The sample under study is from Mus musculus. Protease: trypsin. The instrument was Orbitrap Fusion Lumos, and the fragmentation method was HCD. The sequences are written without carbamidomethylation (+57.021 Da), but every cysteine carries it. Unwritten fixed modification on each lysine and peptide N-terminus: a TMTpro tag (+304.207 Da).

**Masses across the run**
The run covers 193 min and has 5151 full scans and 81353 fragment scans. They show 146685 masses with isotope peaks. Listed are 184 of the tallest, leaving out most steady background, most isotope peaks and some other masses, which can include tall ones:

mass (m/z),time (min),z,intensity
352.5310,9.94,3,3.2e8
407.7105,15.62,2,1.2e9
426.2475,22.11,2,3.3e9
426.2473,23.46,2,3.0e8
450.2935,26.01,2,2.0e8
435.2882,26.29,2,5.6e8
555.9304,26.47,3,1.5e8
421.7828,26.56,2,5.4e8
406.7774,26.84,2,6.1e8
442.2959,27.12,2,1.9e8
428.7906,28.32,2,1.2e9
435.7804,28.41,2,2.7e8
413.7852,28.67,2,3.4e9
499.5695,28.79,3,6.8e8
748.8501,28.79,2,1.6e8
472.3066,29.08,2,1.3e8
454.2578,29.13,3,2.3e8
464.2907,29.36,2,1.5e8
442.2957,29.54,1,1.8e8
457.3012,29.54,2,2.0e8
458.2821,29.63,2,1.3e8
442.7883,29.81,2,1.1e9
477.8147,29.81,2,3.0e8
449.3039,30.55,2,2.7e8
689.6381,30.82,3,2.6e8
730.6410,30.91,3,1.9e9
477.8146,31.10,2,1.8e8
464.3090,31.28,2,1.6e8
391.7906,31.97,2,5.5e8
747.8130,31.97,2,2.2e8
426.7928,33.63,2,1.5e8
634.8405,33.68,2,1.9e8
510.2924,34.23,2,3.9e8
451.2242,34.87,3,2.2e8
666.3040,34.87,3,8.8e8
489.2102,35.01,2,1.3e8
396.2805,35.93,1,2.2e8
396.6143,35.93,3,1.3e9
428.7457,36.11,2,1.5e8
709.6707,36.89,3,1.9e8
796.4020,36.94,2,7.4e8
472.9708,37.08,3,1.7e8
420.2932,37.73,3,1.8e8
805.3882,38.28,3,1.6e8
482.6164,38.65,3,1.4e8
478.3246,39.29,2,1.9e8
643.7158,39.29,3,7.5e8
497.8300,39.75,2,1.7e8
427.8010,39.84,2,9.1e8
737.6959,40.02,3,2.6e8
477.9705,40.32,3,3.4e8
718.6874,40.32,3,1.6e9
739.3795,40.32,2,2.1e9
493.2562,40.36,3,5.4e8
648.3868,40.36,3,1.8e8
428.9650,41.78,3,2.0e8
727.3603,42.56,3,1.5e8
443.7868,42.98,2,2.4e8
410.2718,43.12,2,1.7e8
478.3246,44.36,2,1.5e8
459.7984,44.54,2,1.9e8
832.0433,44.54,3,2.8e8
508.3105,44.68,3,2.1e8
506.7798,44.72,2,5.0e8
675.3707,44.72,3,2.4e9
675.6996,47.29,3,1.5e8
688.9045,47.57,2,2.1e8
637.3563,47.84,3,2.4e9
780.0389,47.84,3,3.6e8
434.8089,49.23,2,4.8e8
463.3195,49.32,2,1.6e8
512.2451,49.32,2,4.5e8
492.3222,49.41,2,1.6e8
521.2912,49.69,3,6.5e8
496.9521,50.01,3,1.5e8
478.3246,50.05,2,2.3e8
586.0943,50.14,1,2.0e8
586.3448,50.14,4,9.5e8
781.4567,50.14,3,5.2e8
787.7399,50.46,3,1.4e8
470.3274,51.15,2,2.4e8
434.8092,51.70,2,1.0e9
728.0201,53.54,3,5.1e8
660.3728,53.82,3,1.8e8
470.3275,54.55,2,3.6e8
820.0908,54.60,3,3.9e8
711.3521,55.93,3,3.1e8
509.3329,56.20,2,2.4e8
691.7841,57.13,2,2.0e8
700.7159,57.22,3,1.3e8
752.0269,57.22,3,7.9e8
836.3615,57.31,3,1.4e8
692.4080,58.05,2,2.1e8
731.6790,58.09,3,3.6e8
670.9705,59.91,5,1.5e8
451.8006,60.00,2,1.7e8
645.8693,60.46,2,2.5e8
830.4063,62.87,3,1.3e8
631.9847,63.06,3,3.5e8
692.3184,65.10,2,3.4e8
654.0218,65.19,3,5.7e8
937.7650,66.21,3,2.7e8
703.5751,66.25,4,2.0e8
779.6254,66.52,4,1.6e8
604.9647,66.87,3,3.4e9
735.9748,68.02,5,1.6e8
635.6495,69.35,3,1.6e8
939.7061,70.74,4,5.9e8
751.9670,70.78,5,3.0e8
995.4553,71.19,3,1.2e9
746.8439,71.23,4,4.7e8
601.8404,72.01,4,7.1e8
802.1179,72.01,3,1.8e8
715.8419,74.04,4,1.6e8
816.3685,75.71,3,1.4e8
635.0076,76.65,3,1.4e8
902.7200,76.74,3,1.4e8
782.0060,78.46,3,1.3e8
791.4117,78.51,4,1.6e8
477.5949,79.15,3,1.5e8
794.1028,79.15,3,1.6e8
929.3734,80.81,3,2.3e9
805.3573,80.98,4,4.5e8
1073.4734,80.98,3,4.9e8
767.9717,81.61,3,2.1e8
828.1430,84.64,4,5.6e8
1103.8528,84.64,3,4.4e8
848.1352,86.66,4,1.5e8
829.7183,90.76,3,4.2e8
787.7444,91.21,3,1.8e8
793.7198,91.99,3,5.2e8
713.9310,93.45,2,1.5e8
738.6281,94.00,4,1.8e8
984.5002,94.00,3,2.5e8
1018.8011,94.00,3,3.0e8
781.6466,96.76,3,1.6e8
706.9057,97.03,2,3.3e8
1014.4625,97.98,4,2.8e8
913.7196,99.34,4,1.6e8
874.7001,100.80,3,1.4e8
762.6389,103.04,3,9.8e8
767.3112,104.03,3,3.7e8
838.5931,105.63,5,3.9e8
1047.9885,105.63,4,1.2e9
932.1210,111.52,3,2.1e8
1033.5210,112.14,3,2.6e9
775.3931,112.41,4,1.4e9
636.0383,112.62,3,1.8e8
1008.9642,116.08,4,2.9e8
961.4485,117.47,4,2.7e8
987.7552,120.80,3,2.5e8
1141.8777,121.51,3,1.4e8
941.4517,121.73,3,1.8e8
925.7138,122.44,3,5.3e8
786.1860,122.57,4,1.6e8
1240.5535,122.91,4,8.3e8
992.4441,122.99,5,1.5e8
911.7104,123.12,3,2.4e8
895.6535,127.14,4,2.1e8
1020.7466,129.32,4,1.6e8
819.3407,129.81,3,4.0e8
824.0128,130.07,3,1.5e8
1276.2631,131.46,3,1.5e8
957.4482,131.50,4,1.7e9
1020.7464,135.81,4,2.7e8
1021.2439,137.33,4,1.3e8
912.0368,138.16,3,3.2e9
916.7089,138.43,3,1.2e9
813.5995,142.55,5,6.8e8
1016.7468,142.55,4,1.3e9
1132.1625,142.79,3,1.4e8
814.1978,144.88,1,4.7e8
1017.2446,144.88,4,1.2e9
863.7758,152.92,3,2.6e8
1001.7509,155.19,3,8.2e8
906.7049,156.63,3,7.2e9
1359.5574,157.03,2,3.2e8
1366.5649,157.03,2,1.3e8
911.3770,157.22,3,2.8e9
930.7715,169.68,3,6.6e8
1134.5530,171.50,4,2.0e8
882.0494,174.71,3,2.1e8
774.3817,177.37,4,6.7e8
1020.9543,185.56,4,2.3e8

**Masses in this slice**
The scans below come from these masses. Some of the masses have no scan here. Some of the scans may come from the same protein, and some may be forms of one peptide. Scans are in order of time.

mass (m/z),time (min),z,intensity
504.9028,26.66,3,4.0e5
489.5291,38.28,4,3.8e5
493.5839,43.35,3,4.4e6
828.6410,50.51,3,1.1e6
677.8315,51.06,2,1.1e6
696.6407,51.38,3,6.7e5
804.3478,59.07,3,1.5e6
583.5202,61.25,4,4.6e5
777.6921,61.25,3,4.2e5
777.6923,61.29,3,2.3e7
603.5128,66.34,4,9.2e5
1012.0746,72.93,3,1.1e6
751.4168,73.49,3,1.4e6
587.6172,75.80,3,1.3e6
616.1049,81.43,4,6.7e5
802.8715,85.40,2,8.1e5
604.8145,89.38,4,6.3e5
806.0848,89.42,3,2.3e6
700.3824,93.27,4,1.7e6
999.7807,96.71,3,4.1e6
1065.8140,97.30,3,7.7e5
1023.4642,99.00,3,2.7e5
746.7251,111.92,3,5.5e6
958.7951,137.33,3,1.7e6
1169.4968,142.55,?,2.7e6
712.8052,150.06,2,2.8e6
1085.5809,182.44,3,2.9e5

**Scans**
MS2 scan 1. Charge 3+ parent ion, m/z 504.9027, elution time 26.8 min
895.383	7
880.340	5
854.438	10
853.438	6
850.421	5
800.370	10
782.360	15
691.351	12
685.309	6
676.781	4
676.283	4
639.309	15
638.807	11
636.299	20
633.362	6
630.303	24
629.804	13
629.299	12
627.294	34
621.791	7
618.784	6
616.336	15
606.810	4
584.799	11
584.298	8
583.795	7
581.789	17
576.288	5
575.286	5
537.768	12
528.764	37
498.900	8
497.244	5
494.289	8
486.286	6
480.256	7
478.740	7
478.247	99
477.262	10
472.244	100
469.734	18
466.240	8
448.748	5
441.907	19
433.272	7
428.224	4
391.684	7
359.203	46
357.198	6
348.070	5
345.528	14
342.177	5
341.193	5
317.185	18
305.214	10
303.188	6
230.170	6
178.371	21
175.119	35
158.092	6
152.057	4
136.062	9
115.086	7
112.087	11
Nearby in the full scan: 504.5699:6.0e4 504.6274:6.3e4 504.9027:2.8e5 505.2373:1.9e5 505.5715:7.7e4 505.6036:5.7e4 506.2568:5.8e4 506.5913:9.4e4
Peak annotations:
175.119,y_1 +R
359.203,y_3 +PS
880.340,y_7
477.262,b_2 +GD
633.362,b_3 +R
317.185,b_3^2
158.092,y_1-17
341.193,y_3-18
342.177,y_3-17
428.224,y_4-98
685.309,y_6-98
782.360,y_7-98
391.684,y_7-98^2
469.734,y_8-98^2
616.336,b_3-17
357.198,b_4-17^2
528.764,b_7-98^2
472.244,prec-98^3
498.900,prec-18^3
466.240,int. DRPP
112.087,imm R-17
305.214,cleaved tag
Best candidate: GDRPPCS(+79.97)PSR
Certainty: 99%
Source protein: Polypyrimidine tract-binding protein 3 (Ptbp3, Q8BHD7)

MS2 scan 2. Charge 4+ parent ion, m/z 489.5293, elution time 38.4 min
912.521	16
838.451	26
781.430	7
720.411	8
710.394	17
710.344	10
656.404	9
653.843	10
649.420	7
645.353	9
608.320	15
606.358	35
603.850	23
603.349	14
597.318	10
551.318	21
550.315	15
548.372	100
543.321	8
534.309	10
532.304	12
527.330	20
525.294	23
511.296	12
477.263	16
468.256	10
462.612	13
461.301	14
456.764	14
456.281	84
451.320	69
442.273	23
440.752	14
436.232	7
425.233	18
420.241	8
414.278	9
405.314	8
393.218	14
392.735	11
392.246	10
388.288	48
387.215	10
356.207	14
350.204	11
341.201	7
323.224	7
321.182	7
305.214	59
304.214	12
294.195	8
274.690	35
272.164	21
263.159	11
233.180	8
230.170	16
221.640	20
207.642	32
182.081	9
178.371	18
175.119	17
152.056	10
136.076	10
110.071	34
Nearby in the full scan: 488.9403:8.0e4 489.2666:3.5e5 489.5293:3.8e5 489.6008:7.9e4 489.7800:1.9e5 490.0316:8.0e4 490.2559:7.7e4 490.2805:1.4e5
Peak annotations:
451.320,y_1 +K
548.372,y_2 +P
274.690,y_2^2
649.420,y_3 +T
442.273,b_1 +H
221.640,b_1^2
543.321,b_2 +T
272.164,b_2^2
656.404,b_3 +L
392.735,b_4^2 +Q
912.521,b_5 +Q
456.764,b_5^2
525.294,b_6^2 +H
393.218,b_7^3 +Q
653.843,b_8^2 +E
436.232,b_8^3
263.159,b_2-18^2
414.278,a_1
110.071,imm H
305.214,cleaved tag
Best candidate: HTLQQHQETPK
Certainty: 99%
Source protein: FMR1-interacting protein NUFIP2 (Nufip2, Q5F2E7)

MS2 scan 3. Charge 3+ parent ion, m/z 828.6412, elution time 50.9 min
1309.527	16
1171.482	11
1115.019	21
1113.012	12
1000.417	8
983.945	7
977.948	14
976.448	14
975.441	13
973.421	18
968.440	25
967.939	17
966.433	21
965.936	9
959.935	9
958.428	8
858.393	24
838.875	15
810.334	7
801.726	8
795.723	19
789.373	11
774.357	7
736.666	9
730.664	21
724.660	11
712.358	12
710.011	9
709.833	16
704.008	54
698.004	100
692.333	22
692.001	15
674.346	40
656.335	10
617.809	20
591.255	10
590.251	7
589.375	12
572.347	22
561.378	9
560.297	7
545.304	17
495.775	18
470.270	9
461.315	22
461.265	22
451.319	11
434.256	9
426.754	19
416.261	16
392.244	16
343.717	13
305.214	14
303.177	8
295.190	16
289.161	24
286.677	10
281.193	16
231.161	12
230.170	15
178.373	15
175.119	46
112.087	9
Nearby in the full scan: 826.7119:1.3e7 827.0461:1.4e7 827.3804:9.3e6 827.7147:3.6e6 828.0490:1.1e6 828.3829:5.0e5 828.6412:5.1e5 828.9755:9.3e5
Peak annotations:
175.119,y_1 +R
303.177,y_2 +Q
416.261,y_3 +L
545.304,y_4 +E
674.346,y_5 +E
789.373,y_6 +D
461.315,b_1 +R
231.161,b_1^2
589.375,b_2 +Q
295.190,b_2^2
343.717,b_3^2 +P
392.244,b_4^2 +P
656.335,y_5-18
858.393,y_7-98
973.421,y_8-98
572.347,b_2-17
286.677,b_2-17^2
426.754,b_5-98^2
561.378,a_2
112.087,imm R-17
305.214,cleaved tag
Best candidate: RQPPS(+79.97)S(+79.97)S(+79.97)EDS(+79.97)DEELQR
Certainty: 95%
Source protein: Protein CUSTOS (Custos, Q3UY34)

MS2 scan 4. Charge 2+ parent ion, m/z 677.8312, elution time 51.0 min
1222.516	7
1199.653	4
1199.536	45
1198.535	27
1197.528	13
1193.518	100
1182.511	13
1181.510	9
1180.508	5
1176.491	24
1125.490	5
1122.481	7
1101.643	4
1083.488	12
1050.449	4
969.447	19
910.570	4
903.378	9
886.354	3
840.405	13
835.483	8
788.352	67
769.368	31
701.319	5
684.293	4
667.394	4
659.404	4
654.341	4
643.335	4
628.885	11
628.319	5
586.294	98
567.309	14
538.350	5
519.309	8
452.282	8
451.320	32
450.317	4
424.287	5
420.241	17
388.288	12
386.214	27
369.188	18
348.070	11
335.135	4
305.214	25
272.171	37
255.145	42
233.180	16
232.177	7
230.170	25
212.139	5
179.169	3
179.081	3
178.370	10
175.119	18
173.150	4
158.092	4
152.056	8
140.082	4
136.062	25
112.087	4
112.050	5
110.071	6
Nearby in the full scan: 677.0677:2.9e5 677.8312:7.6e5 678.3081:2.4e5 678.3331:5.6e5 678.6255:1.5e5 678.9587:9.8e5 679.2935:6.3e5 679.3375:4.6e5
Peak annotations:
175.119,y_1 +R
272.171,y_2 +P
386.214,y_3 +N
586.294,y_5 +AE
701.319,y_6 +D
788.352,y_7 +S
903.378,y_8 +D
452.282,b_1 +F
567.309,b_2 +D
654.341,b_3 +S
769.368,b_4 +D
840.405,b_5 +A
969.447,b_6 +E
1083.488,b_7 +N
158.092,y_1-17
255.145,y_2-17
369.188,y_3-17
684.293,y_6-17
886.354,y_8-17
424.287,a_1
112.087,imm R-17
305.214,cleaved tag
Best candidate: FDSDAENPR
Certainty: 99%
Source protein: H-2 class I histocompatibility antigen, D-B alpha chain (H2-D1, P01899) (or a close relative)

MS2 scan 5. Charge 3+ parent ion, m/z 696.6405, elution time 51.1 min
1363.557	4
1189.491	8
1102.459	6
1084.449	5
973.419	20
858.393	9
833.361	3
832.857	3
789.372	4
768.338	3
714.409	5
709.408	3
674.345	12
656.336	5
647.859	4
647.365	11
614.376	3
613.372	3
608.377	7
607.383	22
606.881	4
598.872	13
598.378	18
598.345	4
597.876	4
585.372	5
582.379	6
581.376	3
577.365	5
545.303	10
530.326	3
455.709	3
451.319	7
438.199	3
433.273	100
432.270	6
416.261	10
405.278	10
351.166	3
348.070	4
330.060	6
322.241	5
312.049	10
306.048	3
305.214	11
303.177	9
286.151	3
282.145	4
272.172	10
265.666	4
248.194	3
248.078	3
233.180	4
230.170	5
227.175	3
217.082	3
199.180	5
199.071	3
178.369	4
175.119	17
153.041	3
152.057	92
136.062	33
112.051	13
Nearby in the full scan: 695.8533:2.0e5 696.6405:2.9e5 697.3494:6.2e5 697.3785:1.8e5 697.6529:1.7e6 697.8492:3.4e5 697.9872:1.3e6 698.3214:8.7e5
Against scan 3, the neutral mass is about 396.00 Da lighter. Shared peaks include scan 3's y_1, y_2, y_3, y_4, y_5 and y_6.
Peak annotations:
175.119,y_1 +R
303.177,y_2 +Q
416.261,y_3 +L
545.303,y_4 +E
674.345,y_5 +E
789.372,y_6 +D
433.273,b_1 +Q
530.326,b_2 +P
714.409,b_4 +PS
286.151,y_2-17
656.336,y_5-18
858.393,y_7-98
973.419,y_8-98
1102.459,y_9-98
1189.491,y_10-98
1363.557,y_12-98
405.278,a_1
282.145,int. PPS
305.214,cleaved tag
Best candidate: QPPSSSEDS(+79.97)DEELQR
Certainty: 98%
Source protein: Protein CUSTOS (Custos, Q3UY34)

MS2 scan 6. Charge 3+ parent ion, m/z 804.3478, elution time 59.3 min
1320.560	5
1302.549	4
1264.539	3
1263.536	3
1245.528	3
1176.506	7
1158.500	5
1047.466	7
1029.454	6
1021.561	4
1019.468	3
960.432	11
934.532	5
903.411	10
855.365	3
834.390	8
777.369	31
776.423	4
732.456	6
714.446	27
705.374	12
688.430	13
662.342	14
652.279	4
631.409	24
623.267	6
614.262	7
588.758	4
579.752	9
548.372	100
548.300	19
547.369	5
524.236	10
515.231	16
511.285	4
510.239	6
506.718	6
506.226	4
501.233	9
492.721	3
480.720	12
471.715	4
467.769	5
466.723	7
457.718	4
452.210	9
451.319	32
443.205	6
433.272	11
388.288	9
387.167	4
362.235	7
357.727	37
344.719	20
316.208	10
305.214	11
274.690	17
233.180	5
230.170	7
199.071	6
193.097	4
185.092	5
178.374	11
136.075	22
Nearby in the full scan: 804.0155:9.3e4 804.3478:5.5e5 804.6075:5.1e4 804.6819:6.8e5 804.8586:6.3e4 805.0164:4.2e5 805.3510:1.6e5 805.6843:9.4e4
Peak annotations:
451.319,y_1 +K
548.372,y_2 +P
274.690,y_2^2
362.235,b_1 +G
433.272,b_2 +A
548.300,b_3 +D
662.342,b_4 +N
777.369,b_5 +D
834.390,b_6 +G
631.409,y_3-98
316.208,y_3-98^2
732.456,y_4-98
903.411,b_7-98
960.432,b_8-98
1047.466,b_9-98
1176.506,b_10-98
1263.536,b_11-98
1320.560,b_12-98
136.075,imm Y
305.214,cleaved tag
1264.539,b_11-98 13C
Best candidate: GADNDGS(+79.97)GSESGYTT(+79.97)PK
Certainty: 98%
Source protein: FMR1-interacting protein NUFIP2 (Nufip2, Q5F2E7)

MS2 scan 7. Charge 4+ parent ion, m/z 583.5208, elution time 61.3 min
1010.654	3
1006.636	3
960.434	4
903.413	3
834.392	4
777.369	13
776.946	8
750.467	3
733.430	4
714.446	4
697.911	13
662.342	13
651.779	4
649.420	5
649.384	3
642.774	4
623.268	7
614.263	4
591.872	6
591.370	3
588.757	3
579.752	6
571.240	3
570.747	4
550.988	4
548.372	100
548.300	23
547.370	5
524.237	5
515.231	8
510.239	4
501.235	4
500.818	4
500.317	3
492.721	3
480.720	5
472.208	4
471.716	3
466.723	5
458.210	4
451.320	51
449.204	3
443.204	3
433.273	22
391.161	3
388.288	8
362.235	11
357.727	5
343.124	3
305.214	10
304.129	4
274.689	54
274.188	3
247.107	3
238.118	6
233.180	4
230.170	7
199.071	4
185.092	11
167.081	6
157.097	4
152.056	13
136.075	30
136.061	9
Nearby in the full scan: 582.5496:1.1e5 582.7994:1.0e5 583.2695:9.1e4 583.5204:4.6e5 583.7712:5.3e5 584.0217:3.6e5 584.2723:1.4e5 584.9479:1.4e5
Against scan 6, the neutral mass is about 79.97 Da lighter. Shared peaks include that scan's b_2, b_3, b_4, b_5, b_6, y_1, y_2 and y_2^2.
Peak annotations:
451.320,y_1 +K
548.372,y_2 +P
274.689,y_2^2
649.420,y_3 +T
750.467,y_4 +T
362.235,b_1 +G
433.273,b_2 +A
548.300,b_3 +D
662.342,b_4 +N
777.369,b_5 +D
834.392,b_6 +G
903.413,b_7-98
960.434,b_8-98
136.075,imm Y
305.214,cleaved tag
Best candidate: GADNDGS(+79.97)GSESGYTTPK
Certainty: 95%
Source protein: FMR1-interacting protein NUFIP2 (Nufip2, Q5F2E7)

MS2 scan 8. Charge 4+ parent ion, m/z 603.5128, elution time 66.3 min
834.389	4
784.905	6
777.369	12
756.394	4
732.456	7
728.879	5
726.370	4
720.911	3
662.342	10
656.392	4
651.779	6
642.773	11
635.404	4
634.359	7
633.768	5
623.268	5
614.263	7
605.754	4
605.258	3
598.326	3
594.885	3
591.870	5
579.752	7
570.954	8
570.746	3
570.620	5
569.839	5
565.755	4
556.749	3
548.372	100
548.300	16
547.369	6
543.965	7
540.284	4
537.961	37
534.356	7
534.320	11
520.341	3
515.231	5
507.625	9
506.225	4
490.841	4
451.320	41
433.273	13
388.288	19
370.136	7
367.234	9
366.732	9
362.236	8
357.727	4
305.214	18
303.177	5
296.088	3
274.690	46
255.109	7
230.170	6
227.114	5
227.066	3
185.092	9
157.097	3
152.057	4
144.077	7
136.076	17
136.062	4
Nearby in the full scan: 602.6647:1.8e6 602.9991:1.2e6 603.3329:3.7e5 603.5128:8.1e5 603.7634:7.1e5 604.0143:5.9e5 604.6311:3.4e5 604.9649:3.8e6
Peak annotations:
451.320,y_1 +K
548.372,y_2 +P
274.690,y_2^2
362.236,b_1 +G
433.273,b_2 +A
548.300,b_3 +D
662.342,b_4 +N
777.369,b_5 +D
834.389,b_6 +G
732.456,y_4-98
366.732,y_4-98^2
136.076,imm Y
305.214,cleaved tag
Best candidate: GADNDGS(+79.97)GSESGYTT(+79.97)PK
Certainty: 20%
Other candidates: GADNDGSGSES(+79.97)GYTT(+79.97)PK (15%); GADNDGSGS(+79.97)ESGYTT(+79.97)PK (15%); GADNDGSGSESGY(+79.97)TT(+79.97)PK (10%); something else (40%)
The site of the modification is ambiguous.
Source protein: FMR1-interacting protein NUFIP2 (Nufip2, Q5F2E7), if the peptide is right

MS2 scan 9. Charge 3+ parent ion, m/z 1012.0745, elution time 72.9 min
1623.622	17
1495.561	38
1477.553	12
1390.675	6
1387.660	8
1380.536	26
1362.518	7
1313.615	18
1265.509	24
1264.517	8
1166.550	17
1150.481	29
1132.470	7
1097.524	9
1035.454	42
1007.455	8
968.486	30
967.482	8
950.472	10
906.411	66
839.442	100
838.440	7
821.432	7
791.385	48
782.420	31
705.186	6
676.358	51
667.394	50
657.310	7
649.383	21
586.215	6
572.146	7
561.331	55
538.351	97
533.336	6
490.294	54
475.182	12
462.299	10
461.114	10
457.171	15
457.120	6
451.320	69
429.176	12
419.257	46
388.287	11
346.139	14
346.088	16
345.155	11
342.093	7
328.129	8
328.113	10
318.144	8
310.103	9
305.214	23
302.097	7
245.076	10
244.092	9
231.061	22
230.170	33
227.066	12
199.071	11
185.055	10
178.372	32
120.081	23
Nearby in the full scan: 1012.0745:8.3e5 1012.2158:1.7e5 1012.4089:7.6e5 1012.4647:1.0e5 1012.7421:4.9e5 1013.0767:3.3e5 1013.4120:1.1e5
Peak annotations:
451.320,y_1 +K
538.351,y_2 +S
667.394,y_3 +E
782.420,y_4 +D
839.442,y_5 +G
968.486,y_6 +E
1097.524,y_7 +E
1264.517,y_8 +S(+79.97)
419.257,b_1 +N
490.294,b_2 +A
561.331,b_3 +A
676.358,b_4 +D
791.385,b_5 +D
906.411,b_6 +D
1035.454,b_7 +E
1150.481,b_8 +D
1265.509,b_9 +D
1380.536,b_10 +D
1495.561,b_11 +D
1623.622,b_12 +Q
649.383,y_3-18
821.432,y_5-18
950.472,y_6-18
1166.550,y_8-98
1313.615,y_9-98
657.310,y_9-98^2
1132.470,b_8-18
1362.518,b_10-18
1477.553,b_11-18
462.299,a_2
533.336,a_3
1007.455,a_7
227.066,int. DE-18
231.061,int. DD
244.092,int. DQ
245.076,int. DE
302.097,int. ADD
346.088,int. DDD
461.114,int. DDDD
120.081,imm F
305.214,cleaved tag
Best candidate: NAADDDEDDDDQFS(+79.97)EEGDESK
Certainty: 99%
Source protein: Zinc finger CCCH domain-containing protein 11A (Zc3h11a, Q6NZF1)

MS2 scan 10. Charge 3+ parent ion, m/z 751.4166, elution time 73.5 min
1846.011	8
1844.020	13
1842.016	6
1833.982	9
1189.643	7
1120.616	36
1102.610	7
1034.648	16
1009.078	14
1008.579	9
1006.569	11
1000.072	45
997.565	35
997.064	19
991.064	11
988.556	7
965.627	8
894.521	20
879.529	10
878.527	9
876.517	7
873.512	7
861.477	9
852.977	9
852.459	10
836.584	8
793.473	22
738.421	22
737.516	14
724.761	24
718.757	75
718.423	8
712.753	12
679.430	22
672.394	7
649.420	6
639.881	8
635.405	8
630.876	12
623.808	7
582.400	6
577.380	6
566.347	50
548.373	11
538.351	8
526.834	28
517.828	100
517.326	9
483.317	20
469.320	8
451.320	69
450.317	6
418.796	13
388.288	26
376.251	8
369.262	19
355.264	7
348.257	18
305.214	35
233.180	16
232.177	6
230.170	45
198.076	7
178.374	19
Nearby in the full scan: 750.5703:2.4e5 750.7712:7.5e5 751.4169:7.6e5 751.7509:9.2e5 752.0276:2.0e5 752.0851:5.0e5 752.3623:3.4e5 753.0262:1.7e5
Peak annotations:
451.320,y_1 +K
566.347,y_2 +D
679.430,y_3 +I
793.473,y_4 +N
894.521,y_5 +T
1120.616,y_7 +PE
737.516,b_1 +K
369.262,b_1^2
836.584,b_2 +V
418.796,b_2^2
965.627,b_3 +E
483.317,b_3^2
876.517,y_5-18
1102.610,y_7-18
1189.643,y_8-98
1034.648,b_4-98
517.828,b_4-98^2
630.876,b_6-98^2
738.421,b_8-98^2
718.757,prec-98^3
305.214,cleaved tag
Best candidate: KVES(+79.97)PETNIDK
Certainty: 99%
Source protein: Zinc finger CCCH domain-containing protein 11A (Zc3h11a, Q6NZF1)

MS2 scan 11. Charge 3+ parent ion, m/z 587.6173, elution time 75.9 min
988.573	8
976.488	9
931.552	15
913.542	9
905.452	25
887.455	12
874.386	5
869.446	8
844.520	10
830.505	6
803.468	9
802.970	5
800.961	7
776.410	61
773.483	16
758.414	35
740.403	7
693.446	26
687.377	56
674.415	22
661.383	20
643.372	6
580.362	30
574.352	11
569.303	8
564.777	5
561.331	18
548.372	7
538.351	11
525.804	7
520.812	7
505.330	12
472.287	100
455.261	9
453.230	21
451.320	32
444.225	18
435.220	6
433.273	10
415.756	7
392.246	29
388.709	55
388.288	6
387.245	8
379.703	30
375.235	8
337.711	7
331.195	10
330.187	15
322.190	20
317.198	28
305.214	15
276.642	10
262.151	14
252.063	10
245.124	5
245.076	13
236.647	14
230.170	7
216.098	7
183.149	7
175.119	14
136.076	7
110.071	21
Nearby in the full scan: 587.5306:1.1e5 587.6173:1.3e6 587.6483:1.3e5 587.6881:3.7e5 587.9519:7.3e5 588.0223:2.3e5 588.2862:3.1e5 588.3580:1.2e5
Peak annotations:
175.119,y_1 +R
262.151,y_2 +S
375.235,y_3 +I
472.287,y_4 +P
236.647,y_4^2
687.377,y_6 +TN
758.414,y_7 +A
887.455,y_8 +E
392.246,b_1 +S
505.330,b_2 +L
874.386,b_5 +S(+79.97)SD
245.124,y_2-17
455.261,y_4-17
569.303,y_5-17
740.403,y_7-18
869.446,y_8-18
574.352,b_3-98
661.383,b_4-98
776.410,b_5-98
905.452,b_6-98
976.488,b_7-98
216.098,int. TN
245.076,int. DE
305.214,cleaved tag
Best candidate: SLS(+79.97)SDEATNPISR
Certainty: 70%
Other candidates: SLSS(+79.97)DEATNPISR (25%)
The site of the modification is ambiguous.
Source protein: FMR1-interacting protein NUFIP2 (Nufip2, Q5F2E7)

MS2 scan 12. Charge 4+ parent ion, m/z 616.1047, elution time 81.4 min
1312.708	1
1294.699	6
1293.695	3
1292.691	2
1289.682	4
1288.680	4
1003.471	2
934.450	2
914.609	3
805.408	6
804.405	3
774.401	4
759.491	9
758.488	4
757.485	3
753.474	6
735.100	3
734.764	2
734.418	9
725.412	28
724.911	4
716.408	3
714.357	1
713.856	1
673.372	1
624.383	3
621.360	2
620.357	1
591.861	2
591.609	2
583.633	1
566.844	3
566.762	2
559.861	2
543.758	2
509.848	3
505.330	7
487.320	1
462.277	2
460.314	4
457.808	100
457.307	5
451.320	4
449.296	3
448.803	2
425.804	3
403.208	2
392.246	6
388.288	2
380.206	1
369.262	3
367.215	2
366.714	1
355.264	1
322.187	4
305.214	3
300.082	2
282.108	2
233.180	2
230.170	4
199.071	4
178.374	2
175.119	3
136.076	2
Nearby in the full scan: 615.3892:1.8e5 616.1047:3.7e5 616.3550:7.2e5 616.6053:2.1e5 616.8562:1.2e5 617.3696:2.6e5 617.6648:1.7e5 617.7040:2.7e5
Peak annotations:
175.119,y_1 +R
914.609,y_5
457.808,y_5^2
369.262,b_1^2 +K
425.804,b_2^2 +L
673.372,b_7^2
774.401,b_9^2 +SD
449.296,y_5-17^2
460.314,b_3-98^2
509.848,b_4-98^2
624.383,b_7-98^2
725.412,b_9-98^2
591.609,prec-98^4
305.214,cleaved tag
591.861,prec-98^4 13C
Best candidate: KLS(+79.97)VGGDSDPPLKR
Certainty: 99%
Source protein: Zinc finger CCCH domain-containing protein 11A (Zc3h11a, Q6NZF1)

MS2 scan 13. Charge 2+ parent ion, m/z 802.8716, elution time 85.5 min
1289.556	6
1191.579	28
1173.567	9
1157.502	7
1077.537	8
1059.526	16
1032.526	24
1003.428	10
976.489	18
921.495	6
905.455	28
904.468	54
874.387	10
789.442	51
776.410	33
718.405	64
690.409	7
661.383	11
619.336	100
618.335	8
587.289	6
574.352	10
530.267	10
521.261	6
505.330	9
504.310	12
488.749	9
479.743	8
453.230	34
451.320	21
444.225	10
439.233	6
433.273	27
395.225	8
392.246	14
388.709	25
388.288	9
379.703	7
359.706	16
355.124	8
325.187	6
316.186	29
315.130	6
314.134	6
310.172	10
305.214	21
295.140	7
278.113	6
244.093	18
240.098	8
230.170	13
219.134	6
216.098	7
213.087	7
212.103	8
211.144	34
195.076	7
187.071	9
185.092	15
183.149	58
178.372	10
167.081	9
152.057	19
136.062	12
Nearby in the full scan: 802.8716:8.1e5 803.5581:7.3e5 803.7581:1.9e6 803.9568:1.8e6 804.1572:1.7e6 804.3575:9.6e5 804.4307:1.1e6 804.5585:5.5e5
Peak annotations:
219.134,y_2 +IS
316.186,y_3 +P
392.246,b_1 +S
505.330,b_2 +L
874.387,b_5 +S(+79.97)SD
1003.428,b_6 +E
1289.556,b_9 +ATN
574.352,b_3-98
661.383,b_4-98
776.410,b_5-98
905.455,b_6-98
976.489,b_7-98
1077.537,b_8-98
1157.502,b_8-18
1191.579,b_9-98
325.187,int. NPI
305.214,cleaved tag
Best candidate: SLS(+79.97)SDEATNPIS
Certainty: 75%
Other candidates: SLSS(+79.97)DEATNPIS (25%)
The site of the modification is ambiguous.
Source protein: FMR1-interacting protein NUFIP2 (Nufip2, Q5F2E7)

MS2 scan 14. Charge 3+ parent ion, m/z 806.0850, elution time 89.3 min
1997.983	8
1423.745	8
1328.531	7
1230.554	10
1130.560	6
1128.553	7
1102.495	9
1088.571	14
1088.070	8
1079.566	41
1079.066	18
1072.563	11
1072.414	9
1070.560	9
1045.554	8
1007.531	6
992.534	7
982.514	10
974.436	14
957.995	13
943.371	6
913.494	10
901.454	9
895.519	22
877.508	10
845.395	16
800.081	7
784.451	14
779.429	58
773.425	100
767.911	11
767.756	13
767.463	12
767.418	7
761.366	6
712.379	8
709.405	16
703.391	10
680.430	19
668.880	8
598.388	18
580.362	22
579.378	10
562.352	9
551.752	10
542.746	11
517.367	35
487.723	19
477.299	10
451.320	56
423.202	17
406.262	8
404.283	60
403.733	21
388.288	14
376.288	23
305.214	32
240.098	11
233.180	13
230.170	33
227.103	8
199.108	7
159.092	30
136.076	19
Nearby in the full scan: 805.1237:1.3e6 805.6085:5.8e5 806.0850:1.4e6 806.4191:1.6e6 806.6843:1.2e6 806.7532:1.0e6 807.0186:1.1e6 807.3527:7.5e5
Peak annotations:
451.320,y_1 +K
598.388,y_2 +F
784.451,y_4 +GE
913.494,y_5 +E
761.366,y_10^2
404.283,b_1 +V
517.367,b_2 +I
680.430,b_3 +Y
767.463,b_4 +S
895.519,b_5 +Q
668.880,b_9^2
767.418,y_4-17
982.514,y_6-98
1423.745,y_10-98
712.379,y_10-98^2
901.454,y_13-98^2
957.995,y_14-98^2
877.508,b_5-18
703.391,b_10-98^2
767.911,b_11-98^2
376.288,a_1
773.425,prec-98^3
800.081,prec-18^3
136.076,imm Y
305.214,cleaved tag
Best candidate: VIYSQPSTRS(+79.97)EGEFK
Certainty: 90%
Source protein: Junctional adhesion molecule A (F11r, O88792)

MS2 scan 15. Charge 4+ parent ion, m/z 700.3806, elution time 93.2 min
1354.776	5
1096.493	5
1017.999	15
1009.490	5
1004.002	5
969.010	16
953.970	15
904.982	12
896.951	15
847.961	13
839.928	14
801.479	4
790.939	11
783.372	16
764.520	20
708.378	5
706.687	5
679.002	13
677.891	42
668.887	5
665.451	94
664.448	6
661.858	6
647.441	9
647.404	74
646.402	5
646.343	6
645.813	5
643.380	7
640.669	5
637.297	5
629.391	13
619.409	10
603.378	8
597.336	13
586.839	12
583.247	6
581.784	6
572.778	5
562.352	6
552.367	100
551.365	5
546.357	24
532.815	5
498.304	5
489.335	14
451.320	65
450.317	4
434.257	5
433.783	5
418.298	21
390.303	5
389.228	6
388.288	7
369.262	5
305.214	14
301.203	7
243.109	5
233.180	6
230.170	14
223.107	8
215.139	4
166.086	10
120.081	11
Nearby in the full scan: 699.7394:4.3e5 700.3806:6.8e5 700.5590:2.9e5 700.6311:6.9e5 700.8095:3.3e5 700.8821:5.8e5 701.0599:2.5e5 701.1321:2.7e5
Peak annotations:
451.320,y_1 +K
552.367,y_2 +T
665.451,y_3 +L
764.520,y_4 +V
418.298,b_1 +I
489.335,b_2 +A
546.357,b_3 +G
647.404,b_4 +T
801.479,b_6 +PG
586.839,b_10^2
643.380,b_11^2 +L
839.928,b_14^2 +S(+79.97)PE
896.951,b_15^2 +N
953.970,b_16^2 +N
1017.999,b_17^2 +Q
647.441,y_3-18
629.391,b_4-18
1354.776,b_12-98
677.891,b_12-98^2
790.939,b_14-98^2
847.961,b_15-98^2
904.982,b_16-98^2
969.010,b_17-98^2
1009.490,b_17-17^2
390.303,a_1
619.409,a_4
215.139,int. LT
243.109,int. NQ
583.247,int. PENNQ
305.214,cleaved tag
Best candidate: IAGTPGTGGRLS(+79.97)PENNQVLTK
Certainty: 99%
Source protein: Transcription initiation factor TFIID subunit 12 (Taf12, Q8VE65)

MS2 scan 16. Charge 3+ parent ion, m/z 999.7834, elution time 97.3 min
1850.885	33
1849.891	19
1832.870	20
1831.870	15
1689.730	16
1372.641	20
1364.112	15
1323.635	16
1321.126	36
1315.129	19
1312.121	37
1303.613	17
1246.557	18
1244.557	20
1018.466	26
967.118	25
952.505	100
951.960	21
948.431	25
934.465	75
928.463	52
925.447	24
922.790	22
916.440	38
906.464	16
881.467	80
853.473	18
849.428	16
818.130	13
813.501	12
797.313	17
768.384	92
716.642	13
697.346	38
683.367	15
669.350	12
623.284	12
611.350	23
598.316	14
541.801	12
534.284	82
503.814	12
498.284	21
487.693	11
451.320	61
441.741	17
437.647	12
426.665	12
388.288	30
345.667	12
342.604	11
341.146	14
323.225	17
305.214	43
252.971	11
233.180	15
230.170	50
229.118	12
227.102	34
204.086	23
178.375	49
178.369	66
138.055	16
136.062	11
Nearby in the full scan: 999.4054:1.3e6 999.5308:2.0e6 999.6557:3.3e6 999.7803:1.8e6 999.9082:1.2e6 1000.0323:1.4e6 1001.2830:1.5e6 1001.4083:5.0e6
Peak annotations:
451.320,y_1 +K
611.350,y_2 +C
441.741,y_4^2 +RD
498.284,y_5^2 +L
534.284,b_3 +GGD
697.346,b_4 +Y
768.384,b_5 +A
881.467,b_6 +L
952.505,b_7 +A
598.316,y_7-98^2
669.350,a_4
853.473,a_6
967.118,prec-98^3
305.214,cleaved tag
Best candidate: GGDYALAPGS(+79.97)QSSEMS(+79.97)LRDCK
Certainty: 35%
Other candidates: GGDYALAPGSQSS(+79.97)EMS(+79.97)LRDCK (20%); GGDYALAPGSQS(+79.97)SEMS(+79.97)LRDCK (20%); GGDYALAPGS(+79.97)QS(+79.97)SEMSLRDCK (10%); something else (15%)
The site of the modification is ambiguous.
Source protein: H-2 class I histocompatibility antigen, D-B alpha chain (H2-D1, P01899) (or a close relative)

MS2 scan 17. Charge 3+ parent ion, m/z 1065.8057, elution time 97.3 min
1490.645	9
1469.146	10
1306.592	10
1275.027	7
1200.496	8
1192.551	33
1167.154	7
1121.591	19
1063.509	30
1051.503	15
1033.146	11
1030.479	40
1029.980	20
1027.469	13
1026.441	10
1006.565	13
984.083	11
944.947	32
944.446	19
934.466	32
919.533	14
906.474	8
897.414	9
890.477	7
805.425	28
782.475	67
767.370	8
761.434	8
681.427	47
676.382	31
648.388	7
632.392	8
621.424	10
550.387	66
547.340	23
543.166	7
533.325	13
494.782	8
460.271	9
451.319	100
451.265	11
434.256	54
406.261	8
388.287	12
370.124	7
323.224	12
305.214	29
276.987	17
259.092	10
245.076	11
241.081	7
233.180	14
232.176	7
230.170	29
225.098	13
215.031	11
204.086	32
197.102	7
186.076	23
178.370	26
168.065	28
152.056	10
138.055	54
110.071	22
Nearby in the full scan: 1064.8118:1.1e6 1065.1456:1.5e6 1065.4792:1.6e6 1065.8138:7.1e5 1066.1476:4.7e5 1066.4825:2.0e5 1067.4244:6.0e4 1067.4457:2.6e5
Peak annotations:
451.319,y_1 +K
550.387,y_2 +V
681.427,y_3 +M
782.475,y_4 +T
919.533,y_5 +H
460.271,y_5^2
1006.565,y_6 +S
1121.591,y_7 +D
434.256,b_1 +E
547.340,b_2 +L
676.382,b_3 +E
805.425,b_4 +E
934.466,b_5 +E
1063.509,b_6 +E
1192.551,b_7 +E
1306.592,b_8 +N
451.265,y_5-18^2
494.782,y_6-18^2
1490.645,b_10-98
406.261,a_1
648.388,a_3
906.474,a_5
1033.146,prec-98^3
197.102,int. SH-28
225.098,int. SH
241.081,int. EE-18
245.076,int. DE
259.092,int. EE
110.071,imm H
305.214,cleaved tag
Best candidate: ELEEEEENS(+79.97)DEDELDSHTMVK
Certainty: 99%
Source protein: Serine/threonine-protein kinase 3 (Stk3, Q9JI10)

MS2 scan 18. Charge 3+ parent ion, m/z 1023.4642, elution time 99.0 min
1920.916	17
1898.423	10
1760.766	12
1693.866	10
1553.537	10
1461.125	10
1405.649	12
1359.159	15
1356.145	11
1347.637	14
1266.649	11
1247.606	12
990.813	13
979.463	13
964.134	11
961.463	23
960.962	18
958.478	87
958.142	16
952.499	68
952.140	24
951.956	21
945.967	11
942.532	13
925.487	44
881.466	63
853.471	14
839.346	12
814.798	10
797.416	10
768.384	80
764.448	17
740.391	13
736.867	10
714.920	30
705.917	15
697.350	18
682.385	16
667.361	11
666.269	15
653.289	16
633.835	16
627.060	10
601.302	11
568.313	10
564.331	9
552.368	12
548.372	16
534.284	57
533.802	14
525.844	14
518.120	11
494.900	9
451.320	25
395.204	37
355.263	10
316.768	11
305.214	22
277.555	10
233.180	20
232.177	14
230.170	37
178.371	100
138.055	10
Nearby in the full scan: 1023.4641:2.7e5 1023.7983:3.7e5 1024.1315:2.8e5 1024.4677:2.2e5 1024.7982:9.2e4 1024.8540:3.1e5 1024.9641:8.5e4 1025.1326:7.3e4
Peak annotations:
682.385,y_3 +CKA
797.416,y_4 +D
533.802,y_6^2 +LR
534.284,b_3 +GGD
697.350,b_4 +Y
768.384,b_5 +A
881.466,b_6 +L
952.499,b_7 +A
568.313,y_7-98^2
1266.649,y_8-98
633.835,y_8-98^2
740.391,a_5
853.471,a_6
990.813,prec-98^3
305.214,cleaved tag
Best candidate: GGDYALAPGS(+79.97)QSSEMS(+79.97)LRDCKA
Certainty: 50%
Other candidates: GGDYALAPGSQS(+79.97)SEMS(+79.97)LRDCKA (20%); GGDYALAPGSQSS(+79.97)EMS(+79.97)LRDCKA (20%)
The site of the modification is ambiguous.
Source protein: H-2 class I histocompatibility antigen, D-B alpha chain (H2-D1, P01899) (or a close relative)

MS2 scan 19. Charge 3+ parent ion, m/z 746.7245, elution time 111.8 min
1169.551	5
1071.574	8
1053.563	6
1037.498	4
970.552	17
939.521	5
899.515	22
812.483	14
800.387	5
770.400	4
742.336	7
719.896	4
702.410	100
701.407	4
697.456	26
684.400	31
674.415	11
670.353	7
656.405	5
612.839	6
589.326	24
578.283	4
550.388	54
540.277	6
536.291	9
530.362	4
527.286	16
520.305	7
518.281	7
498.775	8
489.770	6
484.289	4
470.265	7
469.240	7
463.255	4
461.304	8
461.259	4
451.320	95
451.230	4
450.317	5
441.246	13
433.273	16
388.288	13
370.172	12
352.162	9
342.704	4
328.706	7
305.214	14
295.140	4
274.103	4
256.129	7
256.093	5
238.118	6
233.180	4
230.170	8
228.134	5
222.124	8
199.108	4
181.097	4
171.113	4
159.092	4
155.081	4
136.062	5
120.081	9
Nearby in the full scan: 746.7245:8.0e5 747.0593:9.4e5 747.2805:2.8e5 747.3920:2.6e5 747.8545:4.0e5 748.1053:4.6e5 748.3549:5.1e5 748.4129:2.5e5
Peak annotations:
451.320,y_1 +K
550.388,y_2 +V
697.456,y_3 +F
812.483,y_4 +D
899.515,y_5 +S
970.552,y_6 +A
719.896,y_12^2
433.273,b_1 +Q
520.305,b_2 +S
800.387,b_4 +S(+79.97)L
1169.551,b_9
589.326,b_3-98
702.410,b_4-98
1037.498,b_7-18
1071.574,b_9-98
155.081,int. PG
171.113,int. VA
228.134,int. GVA
238.118,int. PGT-18
256.093,int. ASD-18
256.129,int. PGT
274.103,int. ASD
370.172,int. PGTGG
469.240,int. PGTGGV
120.081,imm F
305.214,cleaved tag
Best candidate: QSS(+79.97)LPGTGGVASDFVK
Certainty: 98%
Source protein: Serine/threonine-protein kinase WNK2 (Wnk2, Q3UH66)

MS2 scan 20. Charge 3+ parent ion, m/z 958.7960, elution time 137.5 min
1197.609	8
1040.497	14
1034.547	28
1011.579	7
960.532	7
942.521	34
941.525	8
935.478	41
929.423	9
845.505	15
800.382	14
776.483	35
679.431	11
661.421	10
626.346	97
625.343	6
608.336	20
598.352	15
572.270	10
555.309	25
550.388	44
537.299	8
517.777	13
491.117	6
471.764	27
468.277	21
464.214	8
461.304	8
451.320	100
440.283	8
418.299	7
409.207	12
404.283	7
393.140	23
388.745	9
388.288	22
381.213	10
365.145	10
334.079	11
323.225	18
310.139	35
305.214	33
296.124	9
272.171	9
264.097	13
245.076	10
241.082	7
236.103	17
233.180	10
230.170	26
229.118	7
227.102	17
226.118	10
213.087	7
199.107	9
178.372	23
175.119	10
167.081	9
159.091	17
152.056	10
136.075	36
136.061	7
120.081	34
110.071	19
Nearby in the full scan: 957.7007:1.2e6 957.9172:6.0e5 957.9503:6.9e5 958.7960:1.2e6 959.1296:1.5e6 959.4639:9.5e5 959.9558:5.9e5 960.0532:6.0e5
Peak annotations:
451.320,y_1 +K
550.388,y_2 +V
679.431,y_3 +E
776.483,y_4 +P
388.745,y_4^2
468.277,b_1 +Y
555.309,b_2 +S
626.346,b_3 +A
935.478,b_6 +PPD
1034.547,b_7 +V
1197.609,b_8 +Y
661.421,y_3-18
845.505,y_5-98
537.299,b_2-18
608.336,b_3-18
440.283,a_1
598.352,a_3
199.107,int. PE-28
213.087,int. PD
227.102,int. PE
229.118,int. LD
245.076,int. DE
310.139,int. PPD
409.207,int. PPDV
572.270,int. PPDVY
136.075,imm Y
305.214,cleaved tag
Best candidate: YSAPPDVYLDEIPS(+79.97)S(+79.97)PEVK
Certainty: 98%
Source protein: Serine/threonine-protein kinase WNK2 (Wnk2, Q3UH66)

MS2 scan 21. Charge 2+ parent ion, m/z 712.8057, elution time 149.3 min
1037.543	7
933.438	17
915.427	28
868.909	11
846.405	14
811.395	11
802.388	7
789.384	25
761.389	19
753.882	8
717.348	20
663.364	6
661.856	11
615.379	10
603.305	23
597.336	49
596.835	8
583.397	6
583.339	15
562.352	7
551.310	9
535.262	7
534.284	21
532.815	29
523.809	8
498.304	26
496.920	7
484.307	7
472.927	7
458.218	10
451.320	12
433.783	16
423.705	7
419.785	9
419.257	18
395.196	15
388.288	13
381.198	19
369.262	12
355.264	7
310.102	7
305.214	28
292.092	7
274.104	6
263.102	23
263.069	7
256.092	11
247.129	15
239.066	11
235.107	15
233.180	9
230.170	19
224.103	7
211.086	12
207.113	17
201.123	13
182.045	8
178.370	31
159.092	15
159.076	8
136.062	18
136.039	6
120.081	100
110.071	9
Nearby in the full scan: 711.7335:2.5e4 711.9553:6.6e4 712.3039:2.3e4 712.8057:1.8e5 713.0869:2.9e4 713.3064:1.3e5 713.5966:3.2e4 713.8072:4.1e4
Peak annotations:
247.129,y_2 +DL
419.257,b_1 +N
534.284,b_2 +D
603.305,b_3-98
789.384,b_4-98
846.405,b_5-98
933.438,b_6-98
120.081,imm F
159.092,imm W
305.214,cleaved tag
Best candidate: NDS(+79.97)WGSFDL
Certainty: 99%
Source protein: FMR1-interacting protein NUFIP2 (Nufip2, Q5F2E7)

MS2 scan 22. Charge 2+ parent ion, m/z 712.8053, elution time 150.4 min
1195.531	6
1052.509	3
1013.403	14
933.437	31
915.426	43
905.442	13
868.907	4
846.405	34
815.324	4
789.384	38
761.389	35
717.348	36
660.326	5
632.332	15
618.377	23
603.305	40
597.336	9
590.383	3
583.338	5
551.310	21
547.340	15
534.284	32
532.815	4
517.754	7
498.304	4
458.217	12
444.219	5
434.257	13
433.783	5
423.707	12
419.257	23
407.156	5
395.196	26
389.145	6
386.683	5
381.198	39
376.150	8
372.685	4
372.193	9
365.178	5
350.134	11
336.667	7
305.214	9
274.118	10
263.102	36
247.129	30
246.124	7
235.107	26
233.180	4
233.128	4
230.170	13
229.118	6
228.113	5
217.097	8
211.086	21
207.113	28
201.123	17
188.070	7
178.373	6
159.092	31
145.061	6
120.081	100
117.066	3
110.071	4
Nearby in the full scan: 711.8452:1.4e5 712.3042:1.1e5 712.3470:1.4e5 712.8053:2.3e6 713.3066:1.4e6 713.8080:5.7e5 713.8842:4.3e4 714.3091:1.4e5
The same precursor as scan 21. Recurring here: scan 21's b_1, b_2 and y_2.
Peak annotations:
247.129,y_2 +DL
419.257,b_1 +N
534.284,b_2 +D
229.118,y_2-18
603.305,b_3-98
789.384,b_4-98
846.405,b_5-98
933.437,b_6-98
1013.403,b_6-18
1195.531,b_8-98
350.134,int. SFD
407.156,int. GSFD
120.081,imm F
159.092,imm W
305.214,cleaved tag
Best candidate: NDS(+79.97)WGSFDL
Certainty: 99%
Source protein: FMR1-interacting protein NUFIP2 (Nufip2, Q5F2E7)

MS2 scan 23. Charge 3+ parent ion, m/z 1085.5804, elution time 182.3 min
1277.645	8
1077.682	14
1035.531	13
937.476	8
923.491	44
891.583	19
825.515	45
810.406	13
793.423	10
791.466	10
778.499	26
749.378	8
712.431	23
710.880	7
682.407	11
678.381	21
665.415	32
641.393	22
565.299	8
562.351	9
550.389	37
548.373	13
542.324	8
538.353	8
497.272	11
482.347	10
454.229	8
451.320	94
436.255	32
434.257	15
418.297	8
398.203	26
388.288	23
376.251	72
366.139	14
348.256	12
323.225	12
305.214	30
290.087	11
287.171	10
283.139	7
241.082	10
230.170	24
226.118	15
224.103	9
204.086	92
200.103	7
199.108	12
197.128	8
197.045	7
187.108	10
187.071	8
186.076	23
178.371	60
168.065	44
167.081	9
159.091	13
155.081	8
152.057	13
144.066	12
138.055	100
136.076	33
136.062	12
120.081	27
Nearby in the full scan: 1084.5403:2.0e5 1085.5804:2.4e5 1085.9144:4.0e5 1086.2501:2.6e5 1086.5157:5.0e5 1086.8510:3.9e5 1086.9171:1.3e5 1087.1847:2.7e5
Peak annotations:
451.320,y_1 +K
550.389,y_2 +V
665.415,y_3 +D
778.499,y_4 +L
891.583,y_5 +L
1077.682,y_7 +SV
376.251,b_1 +A
810.406,b_5
923.491,b_6 +L
542.324,b_3-98
641.393,b_4-98
712.431,b_5-98
825.515,b_6-98
348.256,a_1
398.203,int. PTAQ
497.272,int. PTAQV
120.081,imm F
136.076,imm Y
305.214,cleaved tag
Best candidate: APS(+79.97)VALPTAQVSTDSGYFSVLLDVK as its M+1 isotope
Certainty: 90%
Source protein: Heat shock protein beta-6 (Hspb6, Q5EBG6)

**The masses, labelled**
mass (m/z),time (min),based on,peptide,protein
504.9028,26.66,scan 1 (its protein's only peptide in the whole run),GDRPPCS(+79.97)PSR,Ptbp3 (rests on one peptide)
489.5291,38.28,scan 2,HTLQQHQETPK,Nufip2
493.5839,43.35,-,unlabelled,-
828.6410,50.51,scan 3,RQPPS(+79.97)S(+79.97)S(+79.97)EDS(+79.97)DEELQR,Custos
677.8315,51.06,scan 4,FDSDAENPR,H2-D1 (or a close relative)
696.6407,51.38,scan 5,QPPSSSEDS(+79.97)DEELQR,Custos
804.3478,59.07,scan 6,GADNDGS(+79.97)GSESGYTT(+79.97)PK,Nufip2
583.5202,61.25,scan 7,GADNDGS(+79.97)GSESGYTTPK,Nufip2
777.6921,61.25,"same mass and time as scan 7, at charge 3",GADNDGS(+79.97)GSESGYTTPK,Nufip2
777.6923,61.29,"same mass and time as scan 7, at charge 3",GADNDGS(+79.97)GSESGYTTPK,Nufip2
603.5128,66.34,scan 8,GADNDGS(+79.97)GSESGYTT(+79.97)PK (only a guess),"Nufip2, if the peptide is right"
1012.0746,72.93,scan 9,NAADDDEDDDDQFS(+79.97)EEGDESK,Zc3h11a
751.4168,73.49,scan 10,KVES(+79.97)PETNIDK,Zc3h11a
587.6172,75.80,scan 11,SLS(+79.97)SDEATNPISR (site uncertain),Nufip2
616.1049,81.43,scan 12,KLS(+79.97)VGGDSDPPLKR,Zc3h11a
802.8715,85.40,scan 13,SLS(+79.97)SDEATNPIS (site uncertain),Nufip2
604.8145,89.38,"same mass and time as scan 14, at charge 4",VIYSQPSTRS(+79.97)EGEFK,F11r
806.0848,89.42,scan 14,VIYSQPSTRS(+79.97)EGEFK,F11r
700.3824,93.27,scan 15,IAGTPGTGGRLS(+79.97)PENNQVLTK,Taf12
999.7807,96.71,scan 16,GGDYALAPGS(+79.97)QSSEMS(+79.97)LRDCK (site uncertain),H2-D1 (or a close relative)
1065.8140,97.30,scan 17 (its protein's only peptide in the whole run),ELEEEEENS(+79.97)DEDELDSHTMVK,Stk3 (rests on one peptide)
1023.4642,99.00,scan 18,GGDYALAPGS(+79.97)QSSEMS(+79.97)LRDCKA (site uncertain),H2-D1 (or a close relative)
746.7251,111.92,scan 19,QSS(+79.97)LPGTGGVASDFVK,Wnk2
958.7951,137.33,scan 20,YSAPPDVYLDEIPS(+79.97)S(+79.97)PEVK,Wnk2
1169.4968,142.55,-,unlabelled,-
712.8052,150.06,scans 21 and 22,NDS(+79.97)WGSFDL,Nufip2
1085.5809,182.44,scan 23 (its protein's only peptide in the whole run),APS(+79.97)VALPTAQVSTDSGYFSVLLDVK as its M+1 isotope,Hspb6 (rests on one peptide)

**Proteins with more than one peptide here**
- Scans 2, 6, 7, 11, 13, 21 and 22: 5 peptides of FMR1-interacting protein NUFIP2 (Nufip2, Q5F2E7). These scans cover residues 80-90, 111-123, 207-223 and 647-655 of its 692 residues. Scan 8 may belong here too.
- Scans 3 and 5: 2 peptides of Protein CUSTOS (Custos, Q3UY34). These scans cover residues 146-161 of its 256 residues.
- Scans 4, 16 and 18: 3 peptides of H-2 class I histocompatibility antigen, D-B alpha chain (H2-D1, P01899). These scans cover residues 60-68 and 341-362 of its 362 residues. Each could also come from a close relative.
- Scans 9, 10 and 12: 3 peptides of Zinc finger CCCH domain-containing protein 11A (Zc3h11a, Q6NZF1). These scans cover residues 158-178, 287-300 and 309-319 of its 792 residues.
- Scans 19 and 20: 2 peptides of Serine/threonine-protein kinase WNK2 (Wnk2, Q3UH66). These scans cover residues 1712-1730 and 1768-1783 of its 2149 residues.